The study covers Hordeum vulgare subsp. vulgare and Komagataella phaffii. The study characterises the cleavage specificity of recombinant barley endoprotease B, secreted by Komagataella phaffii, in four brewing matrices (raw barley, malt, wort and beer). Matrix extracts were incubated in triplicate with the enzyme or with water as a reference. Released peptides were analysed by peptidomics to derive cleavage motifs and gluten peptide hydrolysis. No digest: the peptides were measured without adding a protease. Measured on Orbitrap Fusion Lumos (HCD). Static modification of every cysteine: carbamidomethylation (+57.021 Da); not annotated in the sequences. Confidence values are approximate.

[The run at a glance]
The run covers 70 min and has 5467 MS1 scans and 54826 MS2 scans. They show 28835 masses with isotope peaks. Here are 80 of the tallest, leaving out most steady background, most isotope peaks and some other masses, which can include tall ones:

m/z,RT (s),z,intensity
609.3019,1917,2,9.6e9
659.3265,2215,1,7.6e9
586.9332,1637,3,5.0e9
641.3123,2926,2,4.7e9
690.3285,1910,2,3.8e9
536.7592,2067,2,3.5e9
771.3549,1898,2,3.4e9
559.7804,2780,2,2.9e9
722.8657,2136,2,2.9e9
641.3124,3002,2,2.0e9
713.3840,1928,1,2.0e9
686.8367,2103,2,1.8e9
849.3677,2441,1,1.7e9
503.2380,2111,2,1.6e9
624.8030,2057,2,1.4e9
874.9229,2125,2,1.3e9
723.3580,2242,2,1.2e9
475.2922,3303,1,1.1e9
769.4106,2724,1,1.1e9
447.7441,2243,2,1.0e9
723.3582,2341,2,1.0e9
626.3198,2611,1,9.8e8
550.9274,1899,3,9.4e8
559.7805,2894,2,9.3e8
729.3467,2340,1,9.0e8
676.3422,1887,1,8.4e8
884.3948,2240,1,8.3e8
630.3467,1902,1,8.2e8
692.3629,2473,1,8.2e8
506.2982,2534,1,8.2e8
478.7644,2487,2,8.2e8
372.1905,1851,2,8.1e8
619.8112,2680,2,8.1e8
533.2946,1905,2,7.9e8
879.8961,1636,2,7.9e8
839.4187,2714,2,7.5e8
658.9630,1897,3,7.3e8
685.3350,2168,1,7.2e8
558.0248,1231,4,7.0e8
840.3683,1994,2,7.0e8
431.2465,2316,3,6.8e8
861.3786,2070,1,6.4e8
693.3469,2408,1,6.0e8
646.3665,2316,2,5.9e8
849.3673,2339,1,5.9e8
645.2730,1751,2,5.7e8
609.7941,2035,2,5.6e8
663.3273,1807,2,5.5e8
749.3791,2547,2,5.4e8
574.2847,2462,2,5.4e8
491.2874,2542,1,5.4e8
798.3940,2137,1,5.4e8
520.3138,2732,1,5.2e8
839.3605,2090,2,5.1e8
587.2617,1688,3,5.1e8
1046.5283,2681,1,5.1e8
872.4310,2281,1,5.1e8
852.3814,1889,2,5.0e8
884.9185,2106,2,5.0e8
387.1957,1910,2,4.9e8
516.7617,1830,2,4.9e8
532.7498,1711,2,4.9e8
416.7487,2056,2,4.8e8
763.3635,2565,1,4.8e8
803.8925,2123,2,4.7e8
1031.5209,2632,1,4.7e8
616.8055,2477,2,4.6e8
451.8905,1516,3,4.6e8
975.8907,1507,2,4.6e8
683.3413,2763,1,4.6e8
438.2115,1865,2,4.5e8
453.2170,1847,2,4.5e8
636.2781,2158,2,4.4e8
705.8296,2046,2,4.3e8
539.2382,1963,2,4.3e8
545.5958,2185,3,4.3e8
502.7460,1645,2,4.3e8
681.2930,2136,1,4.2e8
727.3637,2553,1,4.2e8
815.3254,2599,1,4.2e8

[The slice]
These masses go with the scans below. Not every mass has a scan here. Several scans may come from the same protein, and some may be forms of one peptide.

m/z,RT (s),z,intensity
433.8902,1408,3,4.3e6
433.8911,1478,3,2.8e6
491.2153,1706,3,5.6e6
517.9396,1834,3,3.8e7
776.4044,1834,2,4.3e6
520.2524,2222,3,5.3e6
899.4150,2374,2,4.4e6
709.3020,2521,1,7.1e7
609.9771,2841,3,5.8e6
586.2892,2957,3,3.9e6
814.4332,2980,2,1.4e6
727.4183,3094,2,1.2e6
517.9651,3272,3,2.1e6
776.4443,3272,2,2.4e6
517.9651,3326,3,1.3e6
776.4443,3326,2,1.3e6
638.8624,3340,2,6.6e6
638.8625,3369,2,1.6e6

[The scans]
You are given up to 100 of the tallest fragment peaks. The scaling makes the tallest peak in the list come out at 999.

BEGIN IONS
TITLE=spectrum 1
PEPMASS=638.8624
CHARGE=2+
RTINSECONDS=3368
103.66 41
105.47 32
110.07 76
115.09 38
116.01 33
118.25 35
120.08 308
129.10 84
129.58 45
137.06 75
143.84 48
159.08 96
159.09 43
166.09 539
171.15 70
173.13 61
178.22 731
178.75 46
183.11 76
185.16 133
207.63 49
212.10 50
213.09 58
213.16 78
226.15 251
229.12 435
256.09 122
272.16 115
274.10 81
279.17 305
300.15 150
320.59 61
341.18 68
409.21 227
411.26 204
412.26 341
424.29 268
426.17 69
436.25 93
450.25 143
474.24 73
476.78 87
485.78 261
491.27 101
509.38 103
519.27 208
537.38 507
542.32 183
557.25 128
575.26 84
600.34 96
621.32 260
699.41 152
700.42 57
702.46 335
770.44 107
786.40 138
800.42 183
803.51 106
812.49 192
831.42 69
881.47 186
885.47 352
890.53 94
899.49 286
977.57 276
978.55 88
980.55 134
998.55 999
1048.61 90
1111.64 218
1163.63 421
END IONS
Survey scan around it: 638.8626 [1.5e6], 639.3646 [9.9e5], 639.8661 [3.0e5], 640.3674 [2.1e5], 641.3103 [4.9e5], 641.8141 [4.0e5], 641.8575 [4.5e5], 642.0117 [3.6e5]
ID: IDASSTPKVVIF (99%)
Peak labels: Imm-F 120.08 | int. AS 159.08 | y1 166.09 | int. VI-CO 185.16 | int. VI 213.16 | int. PK 226.15 | b2 229.12 | int. DAS-H2O 256.09 | a3 272.16 | int. DAS 274.10 | y2 279.17 | b3 300.15 | int. PKVV 424.29 | b9++ 450.25 | b10-NH3++ 491.27 | int. PKVVI 537.38 | b6-H2O 557.25 | b6 575.26 | y6 702.46 | b8 800.42 | y7 803.51 | b9-H2O 881.47 | y8 890.53 | b9 899.49 | y9 977.57 | b10-H2O 980.55 | b10 998.55 | y10 1048.61 | b11 1111.64 | y11 1163.63

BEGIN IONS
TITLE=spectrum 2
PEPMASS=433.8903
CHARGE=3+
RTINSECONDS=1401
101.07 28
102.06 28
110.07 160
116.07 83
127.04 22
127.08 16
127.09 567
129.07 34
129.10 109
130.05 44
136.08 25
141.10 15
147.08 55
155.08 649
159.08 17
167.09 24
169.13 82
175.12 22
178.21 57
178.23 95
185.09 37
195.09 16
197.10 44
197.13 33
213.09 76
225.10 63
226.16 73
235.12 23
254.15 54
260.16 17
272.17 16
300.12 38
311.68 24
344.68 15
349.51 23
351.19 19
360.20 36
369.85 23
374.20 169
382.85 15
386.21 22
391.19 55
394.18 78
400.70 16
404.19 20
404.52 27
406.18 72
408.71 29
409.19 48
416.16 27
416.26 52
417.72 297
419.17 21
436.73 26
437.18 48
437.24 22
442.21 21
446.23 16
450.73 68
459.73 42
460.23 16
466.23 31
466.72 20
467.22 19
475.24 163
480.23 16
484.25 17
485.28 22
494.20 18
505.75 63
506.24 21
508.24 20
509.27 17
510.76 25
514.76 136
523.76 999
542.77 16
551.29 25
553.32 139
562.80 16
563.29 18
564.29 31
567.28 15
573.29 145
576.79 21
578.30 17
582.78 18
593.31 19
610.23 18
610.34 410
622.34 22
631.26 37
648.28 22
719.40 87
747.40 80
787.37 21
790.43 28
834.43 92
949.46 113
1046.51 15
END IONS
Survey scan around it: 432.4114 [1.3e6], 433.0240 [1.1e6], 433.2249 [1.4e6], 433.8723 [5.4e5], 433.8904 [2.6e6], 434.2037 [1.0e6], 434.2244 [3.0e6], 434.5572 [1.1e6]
ID: GPVPDSHGHRIQ (99%)
Peak labels: Imm-Q 101.07 | Imm-H 110.07 | a2 127.09 | y1-H2O 129.07 | y1-NH3 130.05 | y1 147.08 | b2 155.08 | int. HG-CO 167.09 | int. PV-CO 169.13 | int. PD-CO 185.09 | int. HG 195.09 | int. SH-CO 197.10 | int. PV 197.13 | int. PD 213.09 | int. SH 225.10 | a3 226.16 | b3 254.15 | y2 260.16 | int. PDS 300.12 | y9+++ 349.51 | int. GHR 351.19 | y6++ 374.20 | y7-H2O++ 408.71 | y3 416.26 | y7++ 417.72 | int. PDSH 437.18 | b5 466.23 | y8-NH3++ 466.72 | y8++ 475.24 | int. PDSHG 494.20 | y9-H2O++ 514.76 | y9++ 523.76 | y4 553.32 | y10-H2O++ 564.29 | y10++ 573.29 | y5-NH3 593.31 | y5 610.34 | int. PDSHGH 631.26 | y6 747.40 | y7 834.43 | y8 949.46 | y9 1046.51

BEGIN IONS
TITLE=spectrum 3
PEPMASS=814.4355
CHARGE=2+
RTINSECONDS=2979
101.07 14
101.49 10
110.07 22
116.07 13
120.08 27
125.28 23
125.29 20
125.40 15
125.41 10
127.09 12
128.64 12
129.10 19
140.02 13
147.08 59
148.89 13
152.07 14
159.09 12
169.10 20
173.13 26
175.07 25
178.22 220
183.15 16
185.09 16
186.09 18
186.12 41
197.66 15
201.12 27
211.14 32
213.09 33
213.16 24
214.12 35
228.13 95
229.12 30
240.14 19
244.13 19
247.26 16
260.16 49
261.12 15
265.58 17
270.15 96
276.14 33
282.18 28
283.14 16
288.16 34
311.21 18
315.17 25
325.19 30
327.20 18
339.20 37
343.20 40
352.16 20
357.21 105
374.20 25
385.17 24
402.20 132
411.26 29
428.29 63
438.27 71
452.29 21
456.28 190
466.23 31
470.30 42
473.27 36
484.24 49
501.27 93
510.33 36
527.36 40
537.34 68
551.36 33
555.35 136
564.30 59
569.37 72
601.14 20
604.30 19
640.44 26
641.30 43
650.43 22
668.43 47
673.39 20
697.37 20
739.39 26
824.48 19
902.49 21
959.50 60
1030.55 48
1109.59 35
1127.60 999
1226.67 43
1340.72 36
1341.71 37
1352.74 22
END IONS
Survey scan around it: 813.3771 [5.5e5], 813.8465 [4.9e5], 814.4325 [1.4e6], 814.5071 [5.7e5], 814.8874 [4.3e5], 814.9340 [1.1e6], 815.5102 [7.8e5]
ID: SSINVPAGTQAGRIWA (99%)
Peak labels: Imm-Q 101.07 | a2 147.08 | Imm-W 159.09 | int. PA 169.10 | int. SI-CO 173.13 | b2 175.07 | int. NV-CO 186.12 | int. SI 201.12 | int. NV 214.12 | int. IN 228.13 | a3 260.16 | b3-H2O 270.15 | y2 276.14 | b3 288.16 | int. SIN 315.17 | int. VPAG 325.19 | int. INV 327.20 | a4 374.20 | b4-NH3 385.17 | b4 402.20 | a5 473.27 | b5-NH3 484.24 | b5 501.27 | y11++ 564.30 | y6 673.39 | y8 902.49 | y9 959.50 | y10 1030.55 | y11-H2O 1109.59 | y11 1127.60 | y12 1226.67 | y13 1340.72 | b14 1352.74

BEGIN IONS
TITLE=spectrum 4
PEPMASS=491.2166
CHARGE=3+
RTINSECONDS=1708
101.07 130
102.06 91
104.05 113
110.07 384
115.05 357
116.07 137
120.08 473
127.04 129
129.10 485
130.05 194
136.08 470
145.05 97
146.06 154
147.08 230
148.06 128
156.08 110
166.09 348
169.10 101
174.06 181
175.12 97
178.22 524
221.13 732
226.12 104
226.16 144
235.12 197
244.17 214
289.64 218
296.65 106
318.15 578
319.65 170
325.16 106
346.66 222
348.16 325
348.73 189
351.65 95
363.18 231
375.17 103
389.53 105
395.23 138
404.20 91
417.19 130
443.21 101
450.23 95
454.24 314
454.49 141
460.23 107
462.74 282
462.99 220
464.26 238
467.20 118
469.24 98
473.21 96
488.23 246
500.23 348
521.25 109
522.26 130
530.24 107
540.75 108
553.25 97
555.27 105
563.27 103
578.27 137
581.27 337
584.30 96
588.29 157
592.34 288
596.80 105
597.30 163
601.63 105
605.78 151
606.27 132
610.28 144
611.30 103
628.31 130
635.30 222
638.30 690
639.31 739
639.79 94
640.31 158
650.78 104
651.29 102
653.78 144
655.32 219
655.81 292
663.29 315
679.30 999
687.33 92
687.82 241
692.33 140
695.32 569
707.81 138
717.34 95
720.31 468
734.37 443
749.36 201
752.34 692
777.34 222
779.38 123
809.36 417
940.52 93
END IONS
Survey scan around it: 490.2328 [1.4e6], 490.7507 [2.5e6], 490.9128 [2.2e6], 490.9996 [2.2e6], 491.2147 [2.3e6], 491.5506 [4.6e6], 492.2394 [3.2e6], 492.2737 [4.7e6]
ID: GGGGRDYGGGGGRDSF (99%)
Peak labels: b2 115.05 | Imm-F 120.08 | Imm-Y 136.08 | y1 166.09 | y6++ 319.65 | y7++ 348.16 | b8-H2O++ 351.65 | b6 500.23 | y5-H2O 563.27 | y5 581.27 | b14++ 610.28 | a7 635.30 | y6 638.30 | y13++ 650.78 | b15++ 653.78 | b7 663.29 | y14++ 679.30 | y7 695.32 | y15++ 707.81 | b8 720.31 | y8 752.34 | b9 777.34 | y9 809.36

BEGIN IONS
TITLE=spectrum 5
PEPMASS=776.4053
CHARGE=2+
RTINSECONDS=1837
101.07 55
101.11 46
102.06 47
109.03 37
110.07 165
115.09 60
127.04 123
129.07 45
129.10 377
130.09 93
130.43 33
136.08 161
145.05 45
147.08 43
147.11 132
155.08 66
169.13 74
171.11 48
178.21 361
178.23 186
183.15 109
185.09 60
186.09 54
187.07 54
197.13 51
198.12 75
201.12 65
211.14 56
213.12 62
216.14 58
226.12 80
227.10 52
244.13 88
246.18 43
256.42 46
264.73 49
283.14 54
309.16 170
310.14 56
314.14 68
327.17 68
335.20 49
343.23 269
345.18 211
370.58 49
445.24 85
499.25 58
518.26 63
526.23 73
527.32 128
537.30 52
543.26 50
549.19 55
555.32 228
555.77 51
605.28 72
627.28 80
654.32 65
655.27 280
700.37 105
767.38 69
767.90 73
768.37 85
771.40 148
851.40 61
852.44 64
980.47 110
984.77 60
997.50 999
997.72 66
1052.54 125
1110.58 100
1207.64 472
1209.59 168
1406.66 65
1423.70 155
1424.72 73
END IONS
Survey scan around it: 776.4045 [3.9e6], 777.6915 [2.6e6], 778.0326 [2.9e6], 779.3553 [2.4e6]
ID: KSEPIPEANNEPVK (99%)
Peak labels: a1 101.11 | Imm-E 102.06 | y1-H2O 129.10 | y1-NH3 130.09 | y1 147.11 | int. PV-CO 169.13 | int. PI-CO 183.15 | int. AN 186.09 | int. PV 197.13 | b2-H2O 198.12 | int. PI 211.14 | b2 216.14 | int. EP 227.10 | y2 246.18 | b3-H2O 327.17 | y3 343.23 | b3 345.18 | y9++ 499.25 | a5 527.32 | b5-H2O 537.30 | b5 555.32 | int. PEANNE 655.27 | y6 700.37 | precursor-NH3++ 767.90 | y7 771.40 | b8 852.44 | y9-NH3 980.47 | y9 997.50 | y10 1110.58 | y11 1207.64 | b11 1209.59 | y13-NH3 1406.66 | y13 1423.70

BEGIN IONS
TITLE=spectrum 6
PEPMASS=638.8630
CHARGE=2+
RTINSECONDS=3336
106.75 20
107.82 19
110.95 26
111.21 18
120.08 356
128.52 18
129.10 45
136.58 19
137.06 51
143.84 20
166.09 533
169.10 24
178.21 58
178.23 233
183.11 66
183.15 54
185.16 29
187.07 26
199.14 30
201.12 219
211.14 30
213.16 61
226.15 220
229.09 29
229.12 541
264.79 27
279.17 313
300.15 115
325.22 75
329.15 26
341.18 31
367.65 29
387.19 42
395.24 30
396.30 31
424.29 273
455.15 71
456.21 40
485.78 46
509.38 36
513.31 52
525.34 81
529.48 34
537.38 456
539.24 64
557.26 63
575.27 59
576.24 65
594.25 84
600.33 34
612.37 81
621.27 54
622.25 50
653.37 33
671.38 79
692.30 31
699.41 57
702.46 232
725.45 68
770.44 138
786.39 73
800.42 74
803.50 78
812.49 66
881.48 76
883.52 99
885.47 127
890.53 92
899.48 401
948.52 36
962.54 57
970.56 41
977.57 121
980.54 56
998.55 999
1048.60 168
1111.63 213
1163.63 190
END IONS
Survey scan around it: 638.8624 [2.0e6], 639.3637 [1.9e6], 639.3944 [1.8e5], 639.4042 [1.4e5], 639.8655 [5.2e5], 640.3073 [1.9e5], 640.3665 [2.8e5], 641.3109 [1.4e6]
Same precursor as scan 1. Shared peaks include that scan's y1, y2, y6, y7, y8, y9, y10 and y11.
ID: IDASSTPKVVIF (99%)
Peak labels: Imm-F 120.08 | y1 166.09 | int. VI-CO 185.16 | int. DA 187.07 | int. VV 199.14 | a2 201.12 | int. VI 213.16 | int. PK 226.15 | b2 229.12 | y2 279.17 | b3 300.15 | int. PKV 325.22 | b4 387.19 | int. PKVV 424.29 | b5-H2O 456.21 | int. PKVVI 537.38 | b6-H2O 557.26 | b6 575.27 | y6 702.46 | b8 800.42 | y7 803.50 | b9-H2O 881.48 | y8 890.53 | b9 899.48 | a10 970.56 | y9 977.57 | b10-H2O 980.54 | b10 998.55 | y10 1048.60 | b11 1111.63 | y11 1163.63

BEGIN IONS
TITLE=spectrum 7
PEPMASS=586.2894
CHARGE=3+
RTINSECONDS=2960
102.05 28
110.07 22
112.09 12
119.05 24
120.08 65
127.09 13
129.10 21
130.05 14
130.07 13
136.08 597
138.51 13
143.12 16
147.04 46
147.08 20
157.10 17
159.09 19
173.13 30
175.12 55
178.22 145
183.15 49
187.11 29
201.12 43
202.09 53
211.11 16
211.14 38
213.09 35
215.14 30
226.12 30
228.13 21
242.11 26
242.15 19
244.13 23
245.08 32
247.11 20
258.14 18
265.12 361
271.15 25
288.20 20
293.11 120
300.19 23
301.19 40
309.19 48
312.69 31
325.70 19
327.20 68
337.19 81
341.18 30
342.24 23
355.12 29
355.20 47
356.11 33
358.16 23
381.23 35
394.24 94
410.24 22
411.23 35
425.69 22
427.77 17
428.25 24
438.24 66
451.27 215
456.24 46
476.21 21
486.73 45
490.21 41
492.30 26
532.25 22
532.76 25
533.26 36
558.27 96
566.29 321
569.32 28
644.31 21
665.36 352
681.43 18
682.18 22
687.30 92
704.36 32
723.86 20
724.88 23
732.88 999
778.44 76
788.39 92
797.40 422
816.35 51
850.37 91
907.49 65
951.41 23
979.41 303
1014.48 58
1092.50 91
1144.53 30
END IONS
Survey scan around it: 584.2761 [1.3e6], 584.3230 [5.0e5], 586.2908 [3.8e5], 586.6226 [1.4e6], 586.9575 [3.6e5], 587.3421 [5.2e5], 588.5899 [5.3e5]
ID: YEGGRTADEIVDYIR (99%)
Peak labels: Imm-E 102.05 | Imm-R-NH3 112.09 | Imm-Y 136.08 | y1 175.12 | int. DE 245.08 | a2 265.12 | int. GGR 271.15 | y2 288.20 | b2 293.11 | int. DEI 358.16 | b8++ 425.69 | y3 451.27 | b9++ 490.21 | y4 566.29 | y5 665.36 | y13-H2O++ 723.86 | y13++ 732.88 | y6 778.44 | y14-H2O++ 788.39 | y14++ 797.40 | b8 850.37 | y7 907.49 | a9 951.41 | b9 979.41 | b10 1092.50

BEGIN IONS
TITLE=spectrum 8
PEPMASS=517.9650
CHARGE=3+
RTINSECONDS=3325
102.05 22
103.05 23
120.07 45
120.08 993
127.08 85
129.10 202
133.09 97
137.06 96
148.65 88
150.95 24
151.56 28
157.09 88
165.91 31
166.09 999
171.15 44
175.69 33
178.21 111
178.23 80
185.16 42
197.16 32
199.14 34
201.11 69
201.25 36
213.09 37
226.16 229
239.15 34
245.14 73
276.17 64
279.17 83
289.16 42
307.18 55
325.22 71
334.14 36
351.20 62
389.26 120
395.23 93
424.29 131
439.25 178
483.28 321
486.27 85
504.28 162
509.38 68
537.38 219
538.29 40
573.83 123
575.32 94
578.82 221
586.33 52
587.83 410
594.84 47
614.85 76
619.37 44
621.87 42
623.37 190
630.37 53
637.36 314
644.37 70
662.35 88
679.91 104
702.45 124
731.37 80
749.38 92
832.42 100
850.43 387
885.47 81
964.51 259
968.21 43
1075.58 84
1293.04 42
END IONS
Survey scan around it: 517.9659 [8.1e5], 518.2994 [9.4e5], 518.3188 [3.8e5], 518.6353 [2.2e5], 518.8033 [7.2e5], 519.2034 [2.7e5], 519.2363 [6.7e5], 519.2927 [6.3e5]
Relative to scan 6, this peptide measures about 275.16 Da heavier. The peaks in common include that scan's y1, y2 and y6. Moved by the same mass: that scan's b2 to 504.28 (b4 here), b3 to 575.32 (b5 here), b4 to 662.35 (b6 here), b6 to 850.43 (b8 here), b8 to 1075.58 (b10 here).
ID: KFIDASSTPKVVIF (99%)
Peak labels: Imm-F 120.08 | y1 166.09 | int. VV-CO 171.15 | int. VV 199.14 | int. PK 226.16 | b2 276.17 | y2 279.17 | int. PKV 325.22 | b3 389.26 | int. PKVV 424.29 | b4-H2O 486.27 | b4 504.28 | int. PKVVI 537.38 | b10++ 538.29 | b5 575.32 | b11-H2O++ 578.82 | b11++ 587.83 | b12++ 637.36 | b6 662.35 | y6 702.45 | b7-H2O 731.37 | b7 749.38 | b8-H2O 832.42 | b8 850.43 | b10 1075.58

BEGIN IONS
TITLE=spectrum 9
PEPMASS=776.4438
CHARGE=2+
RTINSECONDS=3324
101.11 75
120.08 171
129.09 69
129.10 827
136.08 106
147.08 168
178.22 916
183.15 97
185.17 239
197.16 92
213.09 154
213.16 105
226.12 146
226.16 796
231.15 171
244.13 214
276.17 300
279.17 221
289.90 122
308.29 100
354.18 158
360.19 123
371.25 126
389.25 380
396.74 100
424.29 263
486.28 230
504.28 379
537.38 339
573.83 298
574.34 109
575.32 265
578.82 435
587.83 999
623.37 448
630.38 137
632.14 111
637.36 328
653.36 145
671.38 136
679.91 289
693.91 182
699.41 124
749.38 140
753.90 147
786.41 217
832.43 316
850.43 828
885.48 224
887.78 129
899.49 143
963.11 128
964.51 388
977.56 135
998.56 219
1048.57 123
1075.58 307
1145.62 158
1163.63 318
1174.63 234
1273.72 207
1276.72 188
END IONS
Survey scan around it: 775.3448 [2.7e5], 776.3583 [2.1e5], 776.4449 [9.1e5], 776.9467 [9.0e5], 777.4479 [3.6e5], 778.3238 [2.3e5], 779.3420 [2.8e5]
Same neutral mass as scan 8, in a different charge state and at about the same time. The peaks in common include that scan's b4, b5, b7, b8, b10, b11++, b12++ and y2.
ID: KFIDASSTPKVVIF (99%)
Peak labels: a1 101.11 | Imm-F 120.08 | int. VI-CO 185.17 | int. VI 213.16 | int. PK 226.16 | b2 276.17 | y2 279.17 | b3-H2O 371.25 | b3 389.25 | int. PKVV 424.29 | b4-H2O 486.28 | b4 504.28 | int. PKVVI 537.38 | b5 575.32 | b11-H2O++ 578.82 | b11++ 587.83 | b12++ 637.36 | b13++ 693.91 | b7 749.38 | b8-H2O 832.43 | b8 850.43 | y9 977.56 | b10 1075.58 | y11-H2O 1145.62 | y11 1163.63 | b12 1273.72 | y12 1276.72

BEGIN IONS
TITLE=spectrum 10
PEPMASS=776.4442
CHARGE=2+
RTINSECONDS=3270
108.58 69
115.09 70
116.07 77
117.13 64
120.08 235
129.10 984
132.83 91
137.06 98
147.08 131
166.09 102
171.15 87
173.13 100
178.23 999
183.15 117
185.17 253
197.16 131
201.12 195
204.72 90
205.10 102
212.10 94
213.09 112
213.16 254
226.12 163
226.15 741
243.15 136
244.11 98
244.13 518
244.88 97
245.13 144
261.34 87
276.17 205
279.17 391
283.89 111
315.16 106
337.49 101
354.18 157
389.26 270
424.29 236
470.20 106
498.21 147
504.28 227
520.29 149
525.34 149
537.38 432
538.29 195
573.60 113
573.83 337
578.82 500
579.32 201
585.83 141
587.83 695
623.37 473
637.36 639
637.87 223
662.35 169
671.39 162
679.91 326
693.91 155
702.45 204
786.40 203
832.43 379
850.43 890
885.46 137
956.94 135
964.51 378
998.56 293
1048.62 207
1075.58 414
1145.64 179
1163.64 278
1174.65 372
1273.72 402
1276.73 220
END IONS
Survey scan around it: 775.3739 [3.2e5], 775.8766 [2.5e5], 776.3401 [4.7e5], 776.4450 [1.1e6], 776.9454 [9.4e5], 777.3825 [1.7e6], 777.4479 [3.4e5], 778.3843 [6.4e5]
The same neutral mass as scan 8, at another charge. Shared peaks include that scan's b6, b8, b10, b10++, b11++, b12++, y1 and y2.
ID: KFIDASSTPKVVIF (99%)
Peak labels: Imm-F 120.08 | y1 166.09 | int. VI-CO 185.17 | int. VI 213.16 | int. PK 226.15 | b2 276.17 | y2 279.17 | b3 389.26 | int. PKVV 424.29 | b4 504.28 | int. PKVVI 537.38 | b10++ 538.29 | b11-H2O++ 578.82 | b11-NH3++ 579.32 | b11++ 587.83 | b12++ 637.36 | b6 662.35 | b13++ 693.91 | b8-H2O 832.43 | b8 850.43 | y10 1048.62 | b10 1075.58 | y11-H2O 1145.64 | y11 1163.64 | b11 1174.65 | b12 1273.72 | y12 1276.73

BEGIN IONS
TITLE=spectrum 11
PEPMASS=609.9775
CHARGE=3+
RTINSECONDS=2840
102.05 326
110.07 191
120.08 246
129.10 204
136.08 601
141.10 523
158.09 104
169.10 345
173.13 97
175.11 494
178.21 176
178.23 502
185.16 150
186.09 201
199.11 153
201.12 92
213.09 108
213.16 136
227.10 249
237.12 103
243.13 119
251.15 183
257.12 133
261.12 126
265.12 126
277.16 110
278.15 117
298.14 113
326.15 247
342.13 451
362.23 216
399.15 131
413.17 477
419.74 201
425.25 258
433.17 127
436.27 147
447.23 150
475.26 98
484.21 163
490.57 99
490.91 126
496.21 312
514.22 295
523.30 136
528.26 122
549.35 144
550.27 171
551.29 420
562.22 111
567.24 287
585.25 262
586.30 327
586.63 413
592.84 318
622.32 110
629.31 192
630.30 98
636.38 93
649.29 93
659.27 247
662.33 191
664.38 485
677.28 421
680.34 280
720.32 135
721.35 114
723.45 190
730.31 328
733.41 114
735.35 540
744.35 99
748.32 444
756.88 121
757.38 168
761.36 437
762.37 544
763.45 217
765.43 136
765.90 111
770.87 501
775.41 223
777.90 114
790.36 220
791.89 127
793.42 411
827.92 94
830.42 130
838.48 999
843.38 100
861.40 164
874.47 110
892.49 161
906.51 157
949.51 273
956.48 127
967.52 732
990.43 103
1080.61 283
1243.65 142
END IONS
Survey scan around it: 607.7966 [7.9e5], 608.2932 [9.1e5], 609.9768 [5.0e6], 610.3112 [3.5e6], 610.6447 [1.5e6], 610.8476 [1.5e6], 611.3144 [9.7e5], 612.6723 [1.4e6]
ID: APEDATYLEDGKIHIVG (98%)
Peak labels: Imm-E 102.05 | Imm-H 110.07 | Imm-Y 136.08 | a2 141.10 | b2 169.10 | y2 175.11 | int. IV-CO 185.16 | int. PE-CO 199.11 | int. IV 213.16 | int. PE 227.10 | int. TY-CO 237.12 | int. LE 243.13 | int. IH 251.15 | int. TY 265.12 | int. YL 277.16 | b3 298.14 | int. PED 342.13 | y7++ 362.23 | b4 413.17 | y8++ 419.74 | y4 425.25 | int. GKIH 436.27 | y9-H2O++ 475.26 | b5 484.21 | b6-H2O 567.24 | b6 585.25 | y16+++ 586.30 | y16+++ iso1 586.63 | int. PEDATY 677.28 | a7 720.32 | y7 723.45 | b7-H2O 730.31 | b7 748.32 | y14-NH3++ 757.38 | y14++ 765.90 | b14++ 770.87 | y15++ 830.42 | y8 838.48 | b8-H2O 843.38 | b8 861.40 | y9-H2O 949.51 | y9 967.52 | y10 1080.61

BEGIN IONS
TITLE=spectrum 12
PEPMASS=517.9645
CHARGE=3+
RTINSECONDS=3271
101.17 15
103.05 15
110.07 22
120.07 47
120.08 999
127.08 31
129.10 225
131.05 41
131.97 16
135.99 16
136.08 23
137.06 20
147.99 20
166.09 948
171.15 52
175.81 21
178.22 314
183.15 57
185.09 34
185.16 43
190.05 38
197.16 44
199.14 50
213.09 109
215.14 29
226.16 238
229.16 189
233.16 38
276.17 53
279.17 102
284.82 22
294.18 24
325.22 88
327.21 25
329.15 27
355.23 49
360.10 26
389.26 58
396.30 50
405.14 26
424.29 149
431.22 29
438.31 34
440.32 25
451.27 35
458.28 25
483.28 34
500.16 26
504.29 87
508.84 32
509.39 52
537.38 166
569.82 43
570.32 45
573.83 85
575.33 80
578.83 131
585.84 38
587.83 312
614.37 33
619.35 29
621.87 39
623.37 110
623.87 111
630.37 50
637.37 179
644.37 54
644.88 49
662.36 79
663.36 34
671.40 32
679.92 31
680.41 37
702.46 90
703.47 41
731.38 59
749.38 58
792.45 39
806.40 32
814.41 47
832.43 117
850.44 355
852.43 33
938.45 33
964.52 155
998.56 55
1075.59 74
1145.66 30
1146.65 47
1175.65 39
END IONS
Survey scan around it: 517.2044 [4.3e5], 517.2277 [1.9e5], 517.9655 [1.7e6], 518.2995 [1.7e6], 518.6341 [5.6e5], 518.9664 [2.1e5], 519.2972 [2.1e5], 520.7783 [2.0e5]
The same neutral mass as scan 9, at another charge. Recurring here: that scan's b4, b5, b7, b8, b10, b11++, b12++ and y2.
ID: KFIDASSTPKVVIF (99%)
Peak labels: Imm-F 120.08 | y1 166.09 | int. VV-CO 171.15 | int. VV 199.14 | int. PK 226.16 | b2 276.17 | y2 279.17 | int. PKV 325.22 | int. TPK 327.21 | b3 389.26 | int. PKVV 424.29 | b4 504.29 | int. PKVVI 537.38 | b5 575.33 | b11-H2O++ 578.83 | b11++ 587.83 | b12++ 637.37 | b6 662.36 | y6 702.46 | b7-H2O 731.38 | b7 749.38 | b8-H2O 832.43 | b8 850.44 | b10 1075.59

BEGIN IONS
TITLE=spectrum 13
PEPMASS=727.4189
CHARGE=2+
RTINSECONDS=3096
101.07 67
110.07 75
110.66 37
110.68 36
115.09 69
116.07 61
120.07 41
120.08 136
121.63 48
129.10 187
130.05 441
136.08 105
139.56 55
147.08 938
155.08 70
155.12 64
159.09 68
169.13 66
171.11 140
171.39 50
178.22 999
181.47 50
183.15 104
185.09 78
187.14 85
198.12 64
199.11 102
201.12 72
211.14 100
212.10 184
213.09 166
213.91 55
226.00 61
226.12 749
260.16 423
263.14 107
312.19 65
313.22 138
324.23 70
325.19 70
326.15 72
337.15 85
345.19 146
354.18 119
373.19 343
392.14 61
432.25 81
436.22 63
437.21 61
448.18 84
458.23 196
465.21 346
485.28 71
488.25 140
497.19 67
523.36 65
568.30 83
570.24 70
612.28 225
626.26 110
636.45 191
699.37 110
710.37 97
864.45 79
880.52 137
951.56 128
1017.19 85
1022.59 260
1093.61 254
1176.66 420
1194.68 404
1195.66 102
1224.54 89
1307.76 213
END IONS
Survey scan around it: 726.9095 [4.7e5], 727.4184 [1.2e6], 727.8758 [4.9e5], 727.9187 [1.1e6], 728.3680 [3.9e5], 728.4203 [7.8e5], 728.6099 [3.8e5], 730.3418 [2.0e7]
ID: KLAPILDEAAATLQ (99%)
Peak labels: Imm-Q 101.07 | y1-NH3 130.05 | y1 147.08 | y2 260.16 | b3 313.22 | int. PIL 324.23 | y4 432.25 | y5-H2O 485.28 | b5 523.36 | int. PILDE 568.30 | b6 636.45 | b8 880.52 | b9 951.56 | b10 1022.59 | b11 1093.61 | b12-H2O 1176.66 | b12 1194.68 | b13 1307.76

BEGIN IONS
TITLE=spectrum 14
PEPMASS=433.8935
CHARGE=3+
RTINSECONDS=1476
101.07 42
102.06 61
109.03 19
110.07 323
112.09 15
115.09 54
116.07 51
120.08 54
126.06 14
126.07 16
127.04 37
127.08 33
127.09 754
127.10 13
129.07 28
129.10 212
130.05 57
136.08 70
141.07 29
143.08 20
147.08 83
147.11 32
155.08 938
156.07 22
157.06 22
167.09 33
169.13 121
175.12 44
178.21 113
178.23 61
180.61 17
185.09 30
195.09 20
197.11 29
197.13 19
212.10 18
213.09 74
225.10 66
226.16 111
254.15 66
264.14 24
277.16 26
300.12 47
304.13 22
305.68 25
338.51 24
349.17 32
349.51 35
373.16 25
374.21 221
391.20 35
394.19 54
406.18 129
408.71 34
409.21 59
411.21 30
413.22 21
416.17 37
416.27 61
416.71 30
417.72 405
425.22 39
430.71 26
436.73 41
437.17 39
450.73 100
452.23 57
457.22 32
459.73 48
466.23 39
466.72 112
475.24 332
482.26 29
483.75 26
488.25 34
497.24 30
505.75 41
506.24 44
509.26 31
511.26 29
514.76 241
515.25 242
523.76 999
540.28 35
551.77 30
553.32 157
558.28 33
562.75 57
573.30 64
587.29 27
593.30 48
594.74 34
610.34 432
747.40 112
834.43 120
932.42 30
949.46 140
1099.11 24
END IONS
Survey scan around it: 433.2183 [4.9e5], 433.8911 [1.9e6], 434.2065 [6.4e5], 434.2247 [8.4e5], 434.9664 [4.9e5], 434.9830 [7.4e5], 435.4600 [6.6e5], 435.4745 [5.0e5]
The same precursor as scan 2. Shared peaks include that scan's y6++, y7, y7++, y8, y8++, y9++, y9+++ and y10++.
ID: GPVPDSHGHRIQ (90%)
Peak labels: Imm-Q 101.07 | Imm-H 110.07 | Imm-R-NH3 112.09 | a2 127.09 | y1-H2O 129.07 | y1-NH3 130.05 | y1 147.08 | b2 155.08 | int. PV-CO 169.13 | int. PD-CO 185.09 | int. SH-CO 197.11 | int. PV 197.13 | int. PD 213.09 | int. SH 225.10 | a3 226.16 | b3 254.15 | y4++ 277.16 | int. PDS 300.12 | y5++ 305.68 | y9+++ 349.51 | y6++ 374.21 | y7-H2O++ 408.71 | y7-NH3++ 409.21 | y3 416.27 | y7++ 417.72 | b5 466.23 | y8-NH3++ 466.72 | y8++ 475.24 | y9-H2O++ 514.76 | y9-NH3++ 515.25 | y9++ 523.76 | y4 553.32 | y10++ 573.30 | y5 610.34 | y6 747.40 | y7 834.43 | y8-NH3 932.42 | y8 949.46

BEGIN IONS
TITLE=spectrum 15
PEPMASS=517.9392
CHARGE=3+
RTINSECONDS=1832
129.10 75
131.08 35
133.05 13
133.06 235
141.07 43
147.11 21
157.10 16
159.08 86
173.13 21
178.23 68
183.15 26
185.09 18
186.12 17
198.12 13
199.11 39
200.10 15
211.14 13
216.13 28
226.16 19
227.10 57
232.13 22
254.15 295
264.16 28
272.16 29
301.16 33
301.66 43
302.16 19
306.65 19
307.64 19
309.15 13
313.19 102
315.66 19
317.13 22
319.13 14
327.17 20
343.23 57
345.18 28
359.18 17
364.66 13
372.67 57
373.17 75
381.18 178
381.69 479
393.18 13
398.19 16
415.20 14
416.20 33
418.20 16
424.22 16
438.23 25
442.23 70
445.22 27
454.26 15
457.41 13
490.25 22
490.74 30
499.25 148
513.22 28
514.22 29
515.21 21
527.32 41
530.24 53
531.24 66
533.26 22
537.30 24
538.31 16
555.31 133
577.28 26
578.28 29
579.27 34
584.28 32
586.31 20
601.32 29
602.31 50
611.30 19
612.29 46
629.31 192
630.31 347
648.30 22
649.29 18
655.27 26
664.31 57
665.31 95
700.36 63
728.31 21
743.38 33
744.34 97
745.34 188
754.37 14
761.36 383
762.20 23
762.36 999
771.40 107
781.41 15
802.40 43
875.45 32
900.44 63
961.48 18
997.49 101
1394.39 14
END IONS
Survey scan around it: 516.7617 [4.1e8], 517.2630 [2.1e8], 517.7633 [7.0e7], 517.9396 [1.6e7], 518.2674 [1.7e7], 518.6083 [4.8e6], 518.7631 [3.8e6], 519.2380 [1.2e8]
Same neutral mass as scan 5, at another charge and at about the same time. Shared peaks include scan 5's b3, b5, y1, y3, y6, y7, y9 and y9++.
ID: KSEPIPEANNEPVK (99%)
Peak labels: y1-H2O 129.10 | y1 147.11 | b2-H2O 198.12 | b2-NH3 199.11 | b2 216.13 | b3-H2O 327.17 | y3 343.23 | b3 345.18 | b4-H2O 424.22 | b4 442.23 | y4-H2O 454.26 | y9-H2O++ 490.25 | y9-NH3++ 490.74 | y9++ 499.25 | a5 527.32 | b5-H2O 537.30 | b5 555.31 | y6 700.36 | y7-NH3 754.37 | y7 771.40 | b7 781.41 | y8 900.44 | y9 997.49

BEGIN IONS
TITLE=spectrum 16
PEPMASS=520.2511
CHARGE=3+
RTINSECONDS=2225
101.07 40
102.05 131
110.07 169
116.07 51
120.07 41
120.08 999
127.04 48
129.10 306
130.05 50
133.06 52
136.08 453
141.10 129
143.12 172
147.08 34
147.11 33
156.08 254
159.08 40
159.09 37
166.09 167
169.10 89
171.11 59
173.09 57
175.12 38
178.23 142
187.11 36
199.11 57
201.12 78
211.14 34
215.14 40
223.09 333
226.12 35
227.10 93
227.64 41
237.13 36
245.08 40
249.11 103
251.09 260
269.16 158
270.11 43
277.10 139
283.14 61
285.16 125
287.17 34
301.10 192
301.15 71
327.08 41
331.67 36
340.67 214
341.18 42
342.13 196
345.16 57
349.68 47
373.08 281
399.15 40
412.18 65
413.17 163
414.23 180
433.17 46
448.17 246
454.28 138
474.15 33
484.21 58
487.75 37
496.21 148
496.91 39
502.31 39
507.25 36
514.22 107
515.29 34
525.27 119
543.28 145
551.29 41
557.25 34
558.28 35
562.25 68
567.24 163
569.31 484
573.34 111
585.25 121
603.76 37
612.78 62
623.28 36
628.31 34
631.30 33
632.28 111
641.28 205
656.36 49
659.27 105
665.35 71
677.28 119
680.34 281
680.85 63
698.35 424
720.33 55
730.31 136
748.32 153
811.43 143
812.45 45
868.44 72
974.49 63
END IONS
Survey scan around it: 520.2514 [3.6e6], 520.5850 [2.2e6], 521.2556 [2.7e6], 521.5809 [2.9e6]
Compared with scan 11, the neutral mass is about 269.18 Da lighter. The peaks in common include that scan's b2, b4, b5, b6 and b7. Moved by the same mass, divided by the ion's charge: that scan's y4 to 156.08 (y1 here), y7 to 454.28 (y4 here), y7++ to 227.64 (y4++ here), y8 to 569.31 (y5 here), y8++ to 285.16 (y5++ here).
ID: APEDATYLEDGKIH (99%)
Peak labels: Imm-E 102.05 | Imm-H 110.07 | Imm-Y 136.08 | a2 141.10 | y1 156.08 | b2 169.10 | y4++ 227.64 | y2 269.16 | y5++ 285.16 | int. DGK 301.15 | y6-H2O++ 340.67 | int. PED 342.13 | y6++ 349.68 | b4 413.17 | int. DGKI 414.23 | y4 454.28 | b5 484.21 | y8++ 487.75 | int. PEDAT 514.22 | y5-H2O 551.29 | b6-H2O 567.24 | y5 569.31 | b6 585.25 | y11++ 631.30 | int. PEDATY 677.28 | y6-H2O 680.34 | y6 698.35 | a7 720.33 | b7-H2O 730.31 | b7 748.32 | y7 811.43 | y8 974.49

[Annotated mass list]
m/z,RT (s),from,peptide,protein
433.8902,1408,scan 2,GPVPDSHGHRIQ,Predicted protein (F2DAA1)
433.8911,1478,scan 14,GPVPDSHGHRIQ,Predicted protein (F2DAA1)
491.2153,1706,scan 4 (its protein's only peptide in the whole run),GGGGRDYGGGGGRDSF,RRM domain-containing protein (A0A8I6Y0W7) (rests on one peptide)
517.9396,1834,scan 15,KSEPIPEANNEPVK,Protein disulfide-isomerase (A0A8I7BBR7)
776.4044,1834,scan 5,KSEPIPEANNEPVK,Protein disulfide-isomerase (A0A8I7BBR7)
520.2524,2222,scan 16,APEDATYLEDGKIH,Protein disulfide-isomerase (A0A8I7BBR7)
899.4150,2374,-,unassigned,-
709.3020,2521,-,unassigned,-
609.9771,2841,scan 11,APEDATYLEDGKIHIVG,Protein disulfide-isomerase (A0A8I7BBR7)
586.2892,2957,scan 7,YEGGRTADEIVDYIR,Protein disulfide-isomerase (A0A8I7BBR7)
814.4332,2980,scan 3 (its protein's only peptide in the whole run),SSINVPAGTQAGRIWA,Predicted protein (F2CVW6) (rests on one peptide)
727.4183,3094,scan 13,KLAPILDEAAATLQ,Protein disulfide-isomerase (A0A8I7BBR7)
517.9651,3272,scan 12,KFIDASSTPKVVIF,Protein disulfide-isomerase (A0A8I7BBR7)
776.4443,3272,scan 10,KFIDASSTPKVVIF,Protein disulfide-isomerase (A0A8I7BBR7)
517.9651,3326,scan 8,KFIDASSTPKVVIF,Protein disulfide-isomerase (A0A8I7BBR7)
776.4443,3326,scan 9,KFIDASSTPKVVIF,Protein disulfide-isomerase (A0A8I7BBR7)
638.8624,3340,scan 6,IDASSTPKVVIF,Protein disulfide-isomerase (A0A8I7BBR7)
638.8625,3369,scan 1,IDASSTPKVVIF,Protein disulfide-isomerase (A0A8I7BBR7)

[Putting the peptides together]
- Scans 1, 5, 6, 7, 8, 9, 10, 11, 12, 13, 15 and 16: 7 peptides of Protein disulfide-isomerase (LOC123447910, A0A8I7BBR7, Hordeum vulgare). These scans cover residues 201-217, 287-300, 415-428, 460-473 and 514-528 of its 557 residues.